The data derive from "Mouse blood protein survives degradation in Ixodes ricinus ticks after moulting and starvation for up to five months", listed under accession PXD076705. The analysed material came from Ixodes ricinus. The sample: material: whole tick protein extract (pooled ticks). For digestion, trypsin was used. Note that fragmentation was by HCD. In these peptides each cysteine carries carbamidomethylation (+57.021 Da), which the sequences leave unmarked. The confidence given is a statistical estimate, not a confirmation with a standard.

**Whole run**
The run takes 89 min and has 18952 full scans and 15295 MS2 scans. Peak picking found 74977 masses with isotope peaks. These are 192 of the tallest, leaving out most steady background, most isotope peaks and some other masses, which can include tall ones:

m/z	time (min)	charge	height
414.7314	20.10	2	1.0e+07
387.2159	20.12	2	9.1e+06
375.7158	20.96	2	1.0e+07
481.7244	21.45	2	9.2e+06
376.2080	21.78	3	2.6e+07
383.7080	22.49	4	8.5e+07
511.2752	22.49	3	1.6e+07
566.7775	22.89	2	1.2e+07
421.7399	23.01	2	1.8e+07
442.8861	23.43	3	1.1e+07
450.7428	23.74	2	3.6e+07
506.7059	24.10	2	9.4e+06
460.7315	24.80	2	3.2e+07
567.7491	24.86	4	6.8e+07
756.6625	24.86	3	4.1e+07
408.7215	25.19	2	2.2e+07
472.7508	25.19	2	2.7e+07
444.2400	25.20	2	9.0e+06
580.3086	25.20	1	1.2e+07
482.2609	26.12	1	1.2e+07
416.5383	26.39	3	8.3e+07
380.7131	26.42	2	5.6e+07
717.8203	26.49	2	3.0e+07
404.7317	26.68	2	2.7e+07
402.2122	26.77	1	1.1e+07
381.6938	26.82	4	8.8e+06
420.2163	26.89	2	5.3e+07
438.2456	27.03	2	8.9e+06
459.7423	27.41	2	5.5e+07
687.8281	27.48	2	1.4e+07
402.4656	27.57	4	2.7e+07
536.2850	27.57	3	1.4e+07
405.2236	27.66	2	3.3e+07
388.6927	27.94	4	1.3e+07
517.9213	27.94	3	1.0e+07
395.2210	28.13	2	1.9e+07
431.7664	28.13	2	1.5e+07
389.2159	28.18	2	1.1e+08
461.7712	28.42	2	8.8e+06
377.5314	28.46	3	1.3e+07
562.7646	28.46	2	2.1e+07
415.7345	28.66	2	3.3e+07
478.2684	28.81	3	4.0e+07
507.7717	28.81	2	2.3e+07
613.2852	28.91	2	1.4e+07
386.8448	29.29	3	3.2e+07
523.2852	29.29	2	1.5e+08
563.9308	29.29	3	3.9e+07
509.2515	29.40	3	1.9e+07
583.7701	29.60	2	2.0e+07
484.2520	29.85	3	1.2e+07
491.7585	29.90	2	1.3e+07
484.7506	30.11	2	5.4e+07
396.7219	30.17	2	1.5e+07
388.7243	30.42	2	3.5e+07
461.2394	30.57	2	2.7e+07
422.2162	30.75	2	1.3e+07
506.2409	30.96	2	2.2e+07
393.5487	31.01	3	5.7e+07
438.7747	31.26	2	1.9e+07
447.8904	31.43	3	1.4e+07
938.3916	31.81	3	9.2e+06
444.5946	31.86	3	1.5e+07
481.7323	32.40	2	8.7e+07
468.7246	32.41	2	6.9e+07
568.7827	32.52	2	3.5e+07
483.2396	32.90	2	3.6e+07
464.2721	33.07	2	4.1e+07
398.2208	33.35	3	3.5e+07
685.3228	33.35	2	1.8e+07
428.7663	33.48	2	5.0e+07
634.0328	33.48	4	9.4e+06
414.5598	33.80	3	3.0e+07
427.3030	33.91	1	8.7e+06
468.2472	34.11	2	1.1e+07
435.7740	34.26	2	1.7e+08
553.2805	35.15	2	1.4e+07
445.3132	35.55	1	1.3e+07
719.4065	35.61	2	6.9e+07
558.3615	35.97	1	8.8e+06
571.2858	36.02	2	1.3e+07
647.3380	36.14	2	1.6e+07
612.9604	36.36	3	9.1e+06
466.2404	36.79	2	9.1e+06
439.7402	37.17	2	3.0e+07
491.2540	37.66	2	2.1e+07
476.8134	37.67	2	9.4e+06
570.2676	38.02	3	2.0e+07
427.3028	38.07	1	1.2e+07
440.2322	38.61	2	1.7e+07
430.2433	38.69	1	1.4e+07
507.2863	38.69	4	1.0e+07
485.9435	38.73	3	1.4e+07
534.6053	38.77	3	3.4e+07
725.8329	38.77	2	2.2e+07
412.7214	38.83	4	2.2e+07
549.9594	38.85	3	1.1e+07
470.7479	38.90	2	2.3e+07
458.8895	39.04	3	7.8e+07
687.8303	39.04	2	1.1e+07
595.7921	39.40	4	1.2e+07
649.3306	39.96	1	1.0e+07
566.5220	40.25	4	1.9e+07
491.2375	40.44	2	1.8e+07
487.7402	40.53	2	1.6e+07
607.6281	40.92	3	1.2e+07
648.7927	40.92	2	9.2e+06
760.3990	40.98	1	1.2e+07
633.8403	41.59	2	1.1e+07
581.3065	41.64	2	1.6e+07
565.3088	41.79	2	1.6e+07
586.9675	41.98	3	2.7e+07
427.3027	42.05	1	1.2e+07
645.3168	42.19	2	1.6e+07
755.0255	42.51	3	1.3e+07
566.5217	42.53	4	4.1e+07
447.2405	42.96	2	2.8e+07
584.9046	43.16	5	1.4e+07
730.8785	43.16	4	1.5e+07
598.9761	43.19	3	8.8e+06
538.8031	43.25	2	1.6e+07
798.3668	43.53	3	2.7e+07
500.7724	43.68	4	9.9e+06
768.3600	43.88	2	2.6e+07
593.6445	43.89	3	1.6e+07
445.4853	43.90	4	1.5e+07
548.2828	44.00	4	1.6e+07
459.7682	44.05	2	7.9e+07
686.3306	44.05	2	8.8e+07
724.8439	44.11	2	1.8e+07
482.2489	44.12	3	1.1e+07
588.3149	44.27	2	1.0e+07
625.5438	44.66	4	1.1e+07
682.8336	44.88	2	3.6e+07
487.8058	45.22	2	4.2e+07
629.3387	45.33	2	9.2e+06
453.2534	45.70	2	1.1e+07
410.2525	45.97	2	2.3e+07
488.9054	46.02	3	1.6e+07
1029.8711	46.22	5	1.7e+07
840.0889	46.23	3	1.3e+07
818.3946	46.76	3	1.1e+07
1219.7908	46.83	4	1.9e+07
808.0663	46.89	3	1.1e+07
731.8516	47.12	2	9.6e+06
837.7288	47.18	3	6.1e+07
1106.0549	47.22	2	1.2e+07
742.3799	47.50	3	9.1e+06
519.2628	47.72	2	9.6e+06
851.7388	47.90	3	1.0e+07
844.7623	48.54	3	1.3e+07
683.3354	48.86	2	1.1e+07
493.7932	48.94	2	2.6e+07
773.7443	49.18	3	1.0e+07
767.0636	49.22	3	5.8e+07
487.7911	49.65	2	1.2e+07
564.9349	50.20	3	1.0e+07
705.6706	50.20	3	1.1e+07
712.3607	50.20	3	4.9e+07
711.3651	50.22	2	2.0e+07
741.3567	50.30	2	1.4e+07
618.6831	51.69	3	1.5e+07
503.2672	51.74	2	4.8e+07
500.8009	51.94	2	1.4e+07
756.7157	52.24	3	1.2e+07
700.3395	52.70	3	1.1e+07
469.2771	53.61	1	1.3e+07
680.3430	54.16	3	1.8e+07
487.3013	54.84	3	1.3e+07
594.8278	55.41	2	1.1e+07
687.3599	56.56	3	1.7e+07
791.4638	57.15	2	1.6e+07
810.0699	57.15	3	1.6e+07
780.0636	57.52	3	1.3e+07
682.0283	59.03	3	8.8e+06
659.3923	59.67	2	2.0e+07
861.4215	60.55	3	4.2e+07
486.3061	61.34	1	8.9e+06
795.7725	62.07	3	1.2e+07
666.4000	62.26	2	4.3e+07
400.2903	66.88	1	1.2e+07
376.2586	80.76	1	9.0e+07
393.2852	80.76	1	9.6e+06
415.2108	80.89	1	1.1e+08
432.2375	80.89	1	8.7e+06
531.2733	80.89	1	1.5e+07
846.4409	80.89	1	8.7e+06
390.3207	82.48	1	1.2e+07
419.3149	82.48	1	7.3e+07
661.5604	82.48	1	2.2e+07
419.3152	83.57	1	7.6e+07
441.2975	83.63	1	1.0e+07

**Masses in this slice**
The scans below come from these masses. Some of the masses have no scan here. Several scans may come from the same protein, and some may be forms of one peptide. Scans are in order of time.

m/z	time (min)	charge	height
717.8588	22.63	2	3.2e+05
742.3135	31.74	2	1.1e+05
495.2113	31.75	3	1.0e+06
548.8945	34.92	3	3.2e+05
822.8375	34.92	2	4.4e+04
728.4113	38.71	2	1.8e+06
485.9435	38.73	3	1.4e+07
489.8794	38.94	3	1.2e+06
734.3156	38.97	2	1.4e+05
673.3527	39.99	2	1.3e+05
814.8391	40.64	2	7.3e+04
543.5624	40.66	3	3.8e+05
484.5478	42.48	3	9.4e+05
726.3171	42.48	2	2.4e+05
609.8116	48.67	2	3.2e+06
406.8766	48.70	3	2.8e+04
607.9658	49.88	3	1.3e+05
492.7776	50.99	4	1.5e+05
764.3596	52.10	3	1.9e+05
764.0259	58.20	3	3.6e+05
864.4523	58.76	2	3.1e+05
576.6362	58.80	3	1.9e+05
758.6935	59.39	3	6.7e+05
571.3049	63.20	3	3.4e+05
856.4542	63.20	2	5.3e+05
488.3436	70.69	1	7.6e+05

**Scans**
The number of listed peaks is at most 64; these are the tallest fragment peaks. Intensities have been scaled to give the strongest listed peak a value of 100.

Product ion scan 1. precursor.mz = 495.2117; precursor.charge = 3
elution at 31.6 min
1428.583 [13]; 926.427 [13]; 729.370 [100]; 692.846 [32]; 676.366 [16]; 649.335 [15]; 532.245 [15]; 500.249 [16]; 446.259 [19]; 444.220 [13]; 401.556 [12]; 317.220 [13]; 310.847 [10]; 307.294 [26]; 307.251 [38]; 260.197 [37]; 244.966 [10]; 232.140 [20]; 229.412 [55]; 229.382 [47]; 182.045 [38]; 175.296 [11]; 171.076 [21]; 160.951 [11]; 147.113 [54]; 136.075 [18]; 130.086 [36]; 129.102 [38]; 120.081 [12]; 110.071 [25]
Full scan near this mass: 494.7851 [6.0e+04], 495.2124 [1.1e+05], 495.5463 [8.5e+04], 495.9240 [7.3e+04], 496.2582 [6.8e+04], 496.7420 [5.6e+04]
Leading candidate: DM[+15.9949]GTHADFM[+15.9949]EGLK 99%
Marked peaks: 147.113 = y(1) | 260.197 = y(2) | 317.220 = y(3) | 446.259 = y(4) | 926.427 = y(8) | 532.245 = y(9) 2+ | 129.102 = y(1)-H2O | 130.086 = y(1)-NH3 | 676.366 = y(6)-CH4SO | 500.249 = y(9)-CH4SO 2+ | 110.071 = imm(H) | 120.081 = imm(F)

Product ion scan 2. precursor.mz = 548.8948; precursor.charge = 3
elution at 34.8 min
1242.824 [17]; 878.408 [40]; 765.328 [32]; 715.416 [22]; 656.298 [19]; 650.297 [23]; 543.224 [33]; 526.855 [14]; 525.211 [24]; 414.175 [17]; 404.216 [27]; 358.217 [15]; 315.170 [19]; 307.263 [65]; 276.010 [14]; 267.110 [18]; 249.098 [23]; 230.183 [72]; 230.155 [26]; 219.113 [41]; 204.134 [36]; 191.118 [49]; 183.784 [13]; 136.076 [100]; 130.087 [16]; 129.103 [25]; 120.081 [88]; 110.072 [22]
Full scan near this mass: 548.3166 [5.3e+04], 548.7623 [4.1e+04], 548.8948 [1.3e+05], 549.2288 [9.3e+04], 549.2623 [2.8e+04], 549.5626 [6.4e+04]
Leading candidate: EHFEIYDM[+15.9949]CAEGK 99%
Marked peaks: 204.134 = y(2) | 404.216 = y(4) | 267.110 = b(2) | 414.175 = b(3) | 543.224 = b(4) | 656.298 = b(5) | 129.103 = y(1)-H2O | 130.087 = y(1)-NH3 | 315.170 = y(3)-H2O | 249.098 = b(2)-H2O | 525.211 = b(4)-H2O | 110.072 = imm(H) | 120.081 = imm(F) | 136.076 = imm(Y)

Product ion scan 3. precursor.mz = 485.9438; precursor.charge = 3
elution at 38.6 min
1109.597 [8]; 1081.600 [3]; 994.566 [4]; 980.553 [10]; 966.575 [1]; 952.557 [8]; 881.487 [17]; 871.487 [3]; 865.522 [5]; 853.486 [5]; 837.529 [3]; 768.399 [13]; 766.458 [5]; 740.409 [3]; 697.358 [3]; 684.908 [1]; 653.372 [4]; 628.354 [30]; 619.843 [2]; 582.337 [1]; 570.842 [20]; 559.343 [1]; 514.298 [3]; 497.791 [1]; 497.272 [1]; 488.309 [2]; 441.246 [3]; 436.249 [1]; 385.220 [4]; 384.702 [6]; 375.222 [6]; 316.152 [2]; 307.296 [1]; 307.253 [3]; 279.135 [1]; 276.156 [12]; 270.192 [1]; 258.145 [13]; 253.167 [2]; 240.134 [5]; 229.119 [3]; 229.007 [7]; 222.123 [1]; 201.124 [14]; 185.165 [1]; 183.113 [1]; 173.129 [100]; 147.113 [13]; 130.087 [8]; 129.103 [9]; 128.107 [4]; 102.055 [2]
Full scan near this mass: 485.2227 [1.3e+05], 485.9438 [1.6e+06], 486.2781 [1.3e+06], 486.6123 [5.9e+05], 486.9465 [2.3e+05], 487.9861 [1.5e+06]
Leading candidate: SLDLRPTNALVEK 99%
Marked peaks: 147.113 = y(1) | 276.156 = y(2) | 375.222 = y(3) | 488.309 = y(4) | 559.343 = y(5) | 871.487 = y(8) | 436.249 = y(8) 2+ | 514.298 = y(9) 2+ | 570.842 = y(10) 2+ | 628.354 = y(11) 2+ | 201.124 = b(2) | 316.152 = b(3) | 1081.600 = b(10) | 129.103 = y(1)-H2O | 130.087 = y(1)-NH3 | 258.145 = y(2)-H2O | 853.486 = y(8)-H2O | 619.843 = y(11)-NH3 2+ | 183.113 = b(2)-H2O | 173.129 = a(2) | 229.119 = int LD | 270.192 = int LR | 385.220 = int DLR | 497.272 = int PTNAL | 102.055 = imm(E)

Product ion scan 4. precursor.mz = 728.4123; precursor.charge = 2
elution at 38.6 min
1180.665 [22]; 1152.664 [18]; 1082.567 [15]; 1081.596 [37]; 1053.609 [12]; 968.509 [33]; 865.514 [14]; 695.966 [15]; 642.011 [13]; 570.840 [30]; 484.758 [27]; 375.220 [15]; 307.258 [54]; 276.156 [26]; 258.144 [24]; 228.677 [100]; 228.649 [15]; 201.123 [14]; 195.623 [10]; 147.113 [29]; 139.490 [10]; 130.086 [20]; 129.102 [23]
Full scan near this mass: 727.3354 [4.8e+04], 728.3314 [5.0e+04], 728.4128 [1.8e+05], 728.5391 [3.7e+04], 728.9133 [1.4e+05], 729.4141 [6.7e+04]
Same neutral mass as scan 3, at another charge and at about the same time. The peaks in common include that scan's b(2), b(10), y(1), y(2), y(3) and y(10) 2+.
Leading candidate: SLDLRPTNALVEK 99%
Marked peaks: 147.113 = y(1) | 276.156 = y(2) | 375.220 = y(3) | 570.840 = y(10) 2+ | 201.123 = b(2) | 968.509 = b(9) | 484.758 = b(9) 2+ | 1081.596 = b(10) | 1180.665 = b(11) | 129.102 = y(1)-H2O | 130.086 = y(1)-NH3 | 258.144 = y(2)-H2O | 1053.609 = a(10) | 1152.664 = a(11)

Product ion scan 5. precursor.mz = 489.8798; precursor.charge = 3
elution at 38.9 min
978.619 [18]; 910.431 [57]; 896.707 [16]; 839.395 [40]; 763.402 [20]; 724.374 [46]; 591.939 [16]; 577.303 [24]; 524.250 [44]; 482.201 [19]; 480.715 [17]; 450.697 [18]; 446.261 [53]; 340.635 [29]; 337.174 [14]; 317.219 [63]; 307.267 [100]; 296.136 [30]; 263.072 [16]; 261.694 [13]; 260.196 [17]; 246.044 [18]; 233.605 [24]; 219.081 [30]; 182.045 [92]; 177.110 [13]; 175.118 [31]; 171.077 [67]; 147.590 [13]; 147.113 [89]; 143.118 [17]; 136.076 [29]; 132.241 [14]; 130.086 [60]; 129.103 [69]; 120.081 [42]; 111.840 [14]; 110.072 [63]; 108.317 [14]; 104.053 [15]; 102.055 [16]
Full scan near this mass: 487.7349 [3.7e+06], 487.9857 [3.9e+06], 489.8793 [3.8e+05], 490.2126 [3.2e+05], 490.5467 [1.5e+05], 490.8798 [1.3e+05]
Compared with scan 1, the neutral mass is about 16.00 Da lighter. Recurring here: scan 1's y(1), y(2), y(3) and y(4). Shifted by that mass, divided by the ion's charge: that scan's y(8) to 910.431, y(9) 2+ to 524.250.
Leading candidate: DM[+15.9949]GTHADFMEGLK 99%
Marked peaks: 147.113 = y(1) | 260.196 = y(2) | 317.219 = y(3) | 446.261 = y(4) | 577.303 = y(5) | 724.374 = y(6) | 839.395 = y(7) | 910.431 = y(8) | 524.250 = y(9) 2+ | 263.072 = b(2) | 129.103 = y(1)-H2O | 130.086 = y(1)-NH3 | 296.136 = int GTH | 102.055 = imm(E) | 104.053 = imm(M) | 110.072 = imm(H) | 120.081 = imm(F)

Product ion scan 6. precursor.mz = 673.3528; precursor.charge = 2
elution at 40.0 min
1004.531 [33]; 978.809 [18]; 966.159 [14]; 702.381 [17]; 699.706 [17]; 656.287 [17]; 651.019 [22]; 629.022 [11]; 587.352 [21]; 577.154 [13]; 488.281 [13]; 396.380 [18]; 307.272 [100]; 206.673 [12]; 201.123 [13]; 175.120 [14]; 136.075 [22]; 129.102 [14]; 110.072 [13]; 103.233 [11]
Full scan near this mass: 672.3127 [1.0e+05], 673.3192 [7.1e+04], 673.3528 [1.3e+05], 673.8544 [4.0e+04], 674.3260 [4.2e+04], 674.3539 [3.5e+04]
Leading candidate: [+42.0106]-ADLSSKDVELAR 90%
Marked peaks: 175.120 = y(1) | 488.281 = y(4) | 587.352 = y(5) | 702.381 = y(6) | 1004.531 = y(9)

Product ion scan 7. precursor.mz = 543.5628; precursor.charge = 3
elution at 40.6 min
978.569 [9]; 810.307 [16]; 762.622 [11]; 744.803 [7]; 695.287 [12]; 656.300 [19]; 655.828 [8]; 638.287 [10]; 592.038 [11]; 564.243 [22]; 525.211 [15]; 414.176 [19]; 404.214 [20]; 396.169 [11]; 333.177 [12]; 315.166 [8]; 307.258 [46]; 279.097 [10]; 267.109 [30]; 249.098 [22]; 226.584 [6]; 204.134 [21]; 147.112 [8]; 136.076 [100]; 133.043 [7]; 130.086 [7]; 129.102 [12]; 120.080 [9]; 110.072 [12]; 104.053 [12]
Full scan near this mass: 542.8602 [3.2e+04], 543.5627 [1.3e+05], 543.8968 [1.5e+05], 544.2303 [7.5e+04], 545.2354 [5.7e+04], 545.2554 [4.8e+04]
Against scan 2, this peptide measures about 16.00 Da lighter. Shared peaks include that scan's b(2), b(3), b(5), y(2) and y(4).
Leading candidate: EHFEIYDMCAEGK 99%
Marked peaks: 147.112 = y(1) | 204.134 = y(2) | 333.177 = y(3) | 404.214 = y(4) | 564.243 = y(5) | 695.287 = y(6) | 810.307 = y(7) | 267.109 = b(2) | 414.176 = b(3) | 656.300 = b(5) | 129.102 = y(1)-H2O | 130.086 = y(1)-NH3 | 315.166 = y(3)-H2O | 249.098 = b(2)-H2O | 396.169 = b(3)-H2O | 525.211 = b(4)-H2O | 638.287 = b(5)-H2O | 279.097 = int YD | 104.053 = imm(M) | 110.072 = imm(H) | 120.080 = imm(F) | 133.043 = imm(C(cam)) | 136.076 = imm(Y)

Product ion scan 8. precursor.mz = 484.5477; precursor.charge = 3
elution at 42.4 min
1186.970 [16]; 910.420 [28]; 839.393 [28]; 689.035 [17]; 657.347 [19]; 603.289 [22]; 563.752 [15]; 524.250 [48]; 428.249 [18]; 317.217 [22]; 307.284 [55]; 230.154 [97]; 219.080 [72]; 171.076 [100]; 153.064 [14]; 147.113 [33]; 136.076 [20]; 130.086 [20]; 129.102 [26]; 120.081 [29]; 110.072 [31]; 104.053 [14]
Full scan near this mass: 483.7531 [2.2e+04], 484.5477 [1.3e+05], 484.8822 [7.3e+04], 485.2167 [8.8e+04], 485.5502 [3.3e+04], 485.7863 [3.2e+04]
Relative to scan 5, this peptide measures about 16.00 Da lighter. The peaks in common include that scan's y(1), y(3), y(7), y(8) and y(9) 2+.
Leading candidate: DMGTHADFMEGLK 99%
Marked peaks: 147.113 = y(1) | 317.217 = y(3) | 839.393 = y(7) | 910.420 = y(8) | 524.250 = y(9) 2+ | 603.289 = y(11) 2+ | 129.102 = y(1)-H2O | 130.086 = y(1)-NH3 | 428.249 = y(4)-H2O | 219.080 = a(2) | 104.053 = imm(M) | 110.072 = imm(H) | 120.081 = imm(F)

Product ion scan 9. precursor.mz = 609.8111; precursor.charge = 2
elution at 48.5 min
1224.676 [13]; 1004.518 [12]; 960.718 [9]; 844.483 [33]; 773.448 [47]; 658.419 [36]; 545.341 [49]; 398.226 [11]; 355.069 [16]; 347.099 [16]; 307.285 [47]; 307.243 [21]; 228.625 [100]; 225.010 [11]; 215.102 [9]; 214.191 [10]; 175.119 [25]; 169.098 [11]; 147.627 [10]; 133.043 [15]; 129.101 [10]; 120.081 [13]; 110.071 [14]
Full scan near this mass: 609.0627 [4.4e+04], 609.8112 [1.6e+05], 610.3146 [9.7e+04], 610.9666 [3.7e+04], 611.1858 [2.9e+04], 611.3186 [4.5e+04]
Leading candidate: VDCADLGSLLR 99%
Marked peaks: 175.119 = y(1) | 545.341 = y(5) | 658.419 = y(6) | 773.448 = y(7) | 844.483 = y(8) | 1004.518 = y(9) | 215.102 = b(2) | 347.099 = int DCA | 133.043 = imm(C(cam))

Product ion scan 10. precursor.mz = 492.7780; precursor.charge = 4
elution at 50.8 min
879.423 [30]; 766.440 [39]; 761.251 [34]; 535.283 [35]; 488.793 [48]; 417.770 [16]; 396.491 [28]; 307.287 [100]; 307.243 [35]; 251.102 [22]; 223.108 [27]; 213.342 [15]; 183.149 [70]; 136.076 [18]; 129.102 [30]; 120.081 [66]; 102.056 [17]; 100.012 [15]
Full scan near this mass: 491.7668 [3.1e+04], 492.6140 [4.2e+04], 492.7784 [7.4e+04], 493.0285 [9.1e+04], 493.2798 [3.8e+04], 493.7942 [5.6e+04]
Leading candidate: KMTLEEFLPIYSQIKK 60%
Marked peaks: 766.440 = y(6) | 488.793 = y(8) 2+ | 879.423 = b(7) | 129.102 = y(1)-H2O | 102.056 = imm(E) | 120.081 = imm(F) | 136.076 = imm(Y)

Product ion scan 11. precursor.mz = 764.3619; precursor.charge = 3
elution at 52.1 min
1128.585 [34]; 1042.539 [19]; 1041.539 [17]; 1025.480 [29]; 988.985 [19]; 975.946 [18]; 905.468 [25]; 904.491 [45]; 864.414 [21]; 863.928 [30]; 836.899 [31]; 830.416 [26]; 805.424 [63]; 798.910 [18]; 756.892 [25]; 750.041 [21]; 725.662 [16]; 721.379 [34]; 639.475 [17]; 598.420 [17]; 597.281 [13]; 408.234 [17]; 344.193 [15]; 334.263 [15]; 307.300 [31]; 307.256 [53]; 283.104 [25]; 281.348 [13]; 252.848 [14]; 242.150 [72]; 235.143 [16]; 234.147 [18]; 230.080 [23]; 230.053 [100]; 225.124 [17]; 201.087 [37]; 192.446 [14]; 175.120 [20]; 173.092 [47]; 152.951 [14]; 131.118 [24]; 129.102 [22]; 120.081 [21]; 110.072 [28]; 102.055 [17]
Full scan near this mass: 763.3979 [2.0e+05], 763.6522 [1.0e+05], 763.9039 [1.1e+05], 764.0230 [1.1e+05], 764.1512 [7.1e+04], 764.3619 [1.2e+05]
Leading candidate: AENGQMM[+15.9949]AAELSHVMLSLGER at M+1 80% / AENGQM[+15.9949]MAAELSHVMLSLGER at M+1 10%
The fragments leave the site open.
Marked peaks (best match): 175.120 = y(1) | 805.424 = y(7) | 904.491 = y(8) | 1041.539 = y(9) | 1128.585 = y(10) | 721.379 = y(13) 2+ | 756.892 = y(14) 2+ | 830.416 = y(15) 2+ | 201.087 = b(2) | 173.092 = a(2) | 102.055 = imm(E) | 110.072 = imm(H) | 1042.539 = y(9) isotope

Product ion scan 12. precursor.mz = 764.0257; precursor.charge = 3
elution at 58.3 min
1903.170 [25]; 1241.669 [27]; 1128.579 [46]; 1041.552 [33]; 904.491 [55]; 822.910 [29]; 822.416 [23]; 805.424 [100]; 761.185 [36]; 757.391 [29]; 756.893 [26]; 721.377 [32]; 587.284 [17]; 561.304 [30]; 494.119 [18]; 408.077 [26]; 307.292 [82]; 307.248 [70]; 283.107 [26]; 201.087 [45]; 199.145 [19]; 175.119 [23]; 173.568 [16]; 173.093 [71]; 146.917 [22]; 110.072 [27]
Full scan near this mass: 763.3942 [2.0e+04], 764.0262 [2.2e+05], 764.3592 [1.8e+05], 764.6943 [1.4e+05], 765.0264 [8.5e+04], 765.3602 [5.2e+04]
Leading candidate: AENGQM[+15.9949]MAAELSHVMLSLGER 95%
Marked peaks: 175.119 = y(1) | 561.304 = y(5) | 805.424 = y(7) | 904.491 = y(8) | 1041.552 = y(9) | 1128.579 = y(10) | 1241.669 = y(11) | 721.377 = y(13) 2+ | 756.893 = y(14) 2+ | 822.416 = y(15) 2+ | 201.087 = b(2) | 173.093 = a(2) | 110.072 = imm(H) | 757.391 = y(14) 2+ isotope | 822.910 = y(15) 2+ isotope

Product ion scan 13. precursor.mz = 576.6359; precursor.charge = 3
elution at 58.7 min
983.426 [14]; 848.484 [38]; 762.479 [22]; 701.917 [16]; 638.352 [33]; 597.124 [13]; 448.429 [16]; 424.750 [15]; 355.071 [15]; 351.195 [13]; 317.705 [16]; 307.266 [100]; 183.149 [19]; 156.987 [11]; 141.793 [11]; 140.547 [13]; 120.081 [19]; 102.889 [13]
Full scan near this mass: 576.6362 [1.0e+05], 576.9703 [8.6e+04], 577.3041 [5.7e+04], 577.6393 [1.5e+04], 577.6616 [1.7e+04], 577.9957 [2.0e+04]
Leading candidate: M[+15.9949]TLEEFLPIYSQIK 60%
Marked peaks: 638.352 = y(5) | 848.484 = y(7) | 424.750 = y(7) 2+ | 120.081 = imm(F)

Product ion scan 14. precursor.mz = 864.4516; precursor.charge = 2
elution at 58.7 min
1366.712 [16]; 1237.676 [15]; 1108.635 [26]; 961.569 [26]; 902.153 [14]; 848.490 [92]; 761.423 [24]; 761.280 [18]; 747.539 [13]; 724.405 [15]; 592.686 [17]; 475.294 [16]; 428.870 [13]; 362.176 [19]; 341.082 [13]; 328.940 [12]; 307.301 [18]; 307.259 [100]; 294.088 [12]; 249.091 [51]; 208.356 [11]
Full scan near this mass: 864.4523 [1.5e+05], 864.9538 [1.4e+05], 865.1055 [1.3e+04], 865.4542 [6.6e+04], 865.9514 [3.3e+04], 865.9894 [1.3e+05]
Leading candidate: M[+15.9949]TLEEFLPIYSQIK 99%
Marked peaks: 475.294 = y(4) | 848.490 = y(7) | 961.569 = y(8) | 1108.635 = y(9) | 1237.676 = y(10) | 1366.712 = y(11) | 249.091 = b(2) | 362.176 = b(3)

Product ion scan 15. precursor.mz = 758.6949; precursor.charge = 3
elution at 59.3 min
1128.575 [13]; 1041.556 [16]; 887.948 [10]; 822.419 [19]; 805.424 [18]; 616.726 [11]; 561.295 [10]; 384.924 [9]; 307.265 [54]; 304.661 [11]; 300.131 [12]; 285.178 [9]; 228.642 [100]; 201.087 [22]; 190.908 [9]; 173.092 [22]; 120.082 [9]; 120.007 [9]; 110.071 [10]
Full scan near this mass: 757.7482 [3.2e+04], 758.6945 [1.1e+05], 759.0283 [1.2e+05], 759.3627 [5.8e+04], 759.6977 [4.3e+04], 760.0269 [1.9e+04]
Compared with scan 12, the neutral mass is about 15.99 Da lighter. The peaks in common include that scan's b(2), y(5), y(7), y(9), y(10) and y(15) 2+.
Leading candidate: AENGQMMAAELSHVMLSLGER 90%
Marked peaks: 561.295 = y(5) | 805.424 = y(7) | 1041.556 = y(9) | 1128.575 = y(10) | 822.419 = y(15) 2+ | 887.948 = y(16) 2+ | 201.087 = b(2) | 173.092 = a(2) | 300.131 = int NGQ | 110.071 = imm(H)

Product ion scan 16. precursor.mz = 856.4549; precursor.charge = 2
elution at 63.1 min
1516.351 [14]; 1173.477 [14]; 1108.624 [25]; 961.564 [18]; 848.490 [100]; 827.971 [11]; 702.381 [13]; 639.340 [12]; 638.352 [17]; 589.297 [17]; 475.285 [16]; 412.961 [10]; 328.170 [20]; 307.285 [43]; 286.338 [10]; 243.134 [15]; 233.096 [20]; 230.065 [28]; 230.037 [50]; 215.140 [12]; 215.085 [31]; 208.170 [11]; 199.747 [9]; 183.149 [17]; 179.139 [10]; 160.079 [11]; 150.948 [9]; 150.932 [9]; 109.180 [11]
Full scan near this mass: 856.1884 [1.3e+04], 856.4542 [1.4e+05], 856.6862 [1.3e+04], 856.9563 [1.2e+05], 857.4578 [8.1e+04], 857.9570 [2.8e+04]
Compared with scan 14, the neutral mass is about 15.99 Da lighter. Recurring here: that scan's y(4), y(7), y(8) and y(9). Shifted by that mass: that scan's b(2) to 233.096.
Leading candidate: MTLEEFLPIYSQIK 90%
Marked peaks: 475.285 = y(4) | 638.352 = y(5) | 848.490 = y(7) | 961.564 = y(8) | 1108.624 = y(9) | 233.096 = b(2) | 215.085 = b(2)-H2O | 328.170 = b(3)-H2O | 215.140 = int TL | 243.134 = int LE | 589.297 = int PIYSQ | 702.381 = int PIYSQI

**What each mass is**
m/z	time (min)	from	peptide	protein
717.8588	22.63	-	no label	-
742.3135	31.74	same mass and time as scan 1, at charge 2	DM[+15.9949]GTHADFM[+15.9949]EGLK	Putative myosin alkali light chain protein (A0A0K8RL71)
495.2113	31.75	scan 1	DM[+15.9949]GTHADFM[+15.9949]EGLK	Putative myosin alkali light chain protein (A0A0K8RL71)
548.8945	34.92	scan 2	EHFEIYDM[+15.9949]CAEGK	Putative myosin alkali light chain protein (A0A0K8RL71)
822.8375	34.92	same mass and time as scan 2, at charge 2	EHFEIYDM[+15.9949]CAEGK	Putative myosin alkali light chain protein (A0A0K8RL71)
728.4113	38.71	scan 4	SLDLRPTNALVEK	Putative myosin alkali light chain protein (A0A0K8RL71)
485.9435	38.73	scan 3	SLDLRPTNALVEK	Putative myosin alkali light chain protein (A0A0K8RL71)
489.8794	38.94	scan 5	DM[+15.9949]GTHADFMEGLK	Putative myosin alkali light chain protein (A0A0K8RL71)
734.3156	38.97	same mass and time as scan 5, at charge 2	DM[+15.9949]GTHADFMEGLK	Putative myosin alkali light chain protein (A0A0K8RL71)
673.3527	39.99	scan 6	[+42.0106]-ADLSSKDVELAR	Putative myosin alkali light chain protein (A0A0K8RL71)
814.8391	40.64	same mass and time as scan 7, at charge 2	EHFEIYDMCAEGK	Putative myosin alkali light chain protein (A0A0K8RL71)
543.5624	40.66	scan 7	EHFEIYDMCAEGK	Putative myosin alkali light chain protein (A0A0K8RL71)
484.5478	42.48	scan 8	DMGTHADFMEGLK	Putative myosin alkali light chain protein (A0A0K8RL71)
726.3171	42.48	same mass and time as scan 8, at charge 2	DMGTHADFMEGLK	Putative myosin alkali light chain protein (A0A0K8RL71)
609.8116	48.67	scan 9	VDCADLGSLLR	Putative myosin alkali light chain protein (A0A0K8RL71)
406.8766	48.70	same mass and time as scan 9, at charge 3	VDCADLGSLLR	Putative myosin alkali light chain protein (A0A0K8RL71)
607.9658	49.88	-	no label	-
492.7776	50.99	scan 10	KMTLEEFLPIYSQIKK (uncertain)	Putative myosin alkali light chain protein (A0A0K8RL71), if the peptide is right
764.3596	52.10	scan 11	AENGQMM[+15.9949]AAELSHVMLSLGER at M+1 (site uncertain)	Putative myosin alkali light chain protein (A0A0K8RL71)
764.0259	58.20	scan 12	AENGQM[+15.9949]MAAELSHVMLSLGER	Putative myosin alkali light chain protein (A0A0K8RL71)
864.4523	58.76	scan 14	M[+15.9949]TLEEFLPIYSQIK	Putative myosin alkali light chain protein (A0A0K8RL71)
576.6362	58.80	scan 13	M[+15.9949]TLEEFLPIYSQIK (uncertain)	Putative myosin alkali light chain protein (A0A0K8RL71), if the peptide is right
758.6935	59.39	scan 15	AENGQMMAAELSHVMLSLGER	Putative myosin alkali light chain protein (A0A0K8RL71)
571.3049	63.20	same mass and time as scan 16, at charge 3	MTLEEFLPIYSQIK	Putative myosin alkali light chain protein (A0A0K8RL71)
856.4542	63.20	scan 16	MTLEEFLPIYSQIK	Putative myosin alkali light chain protein (A0A0K8RL71)
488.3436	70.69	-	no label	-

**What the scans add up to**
- Scans 1, 2, 3, 4, 5, 6, 7, 8, 9, 11, 12, 14, 15 and 16: 7 peptides of Putative myosin alkali light chain protein (A0A0K8RL71). These scans cover residues 2-50, 62-75, 79-91 and 96-116 of its 160 residues. Scans 10 and 13 may belong here too.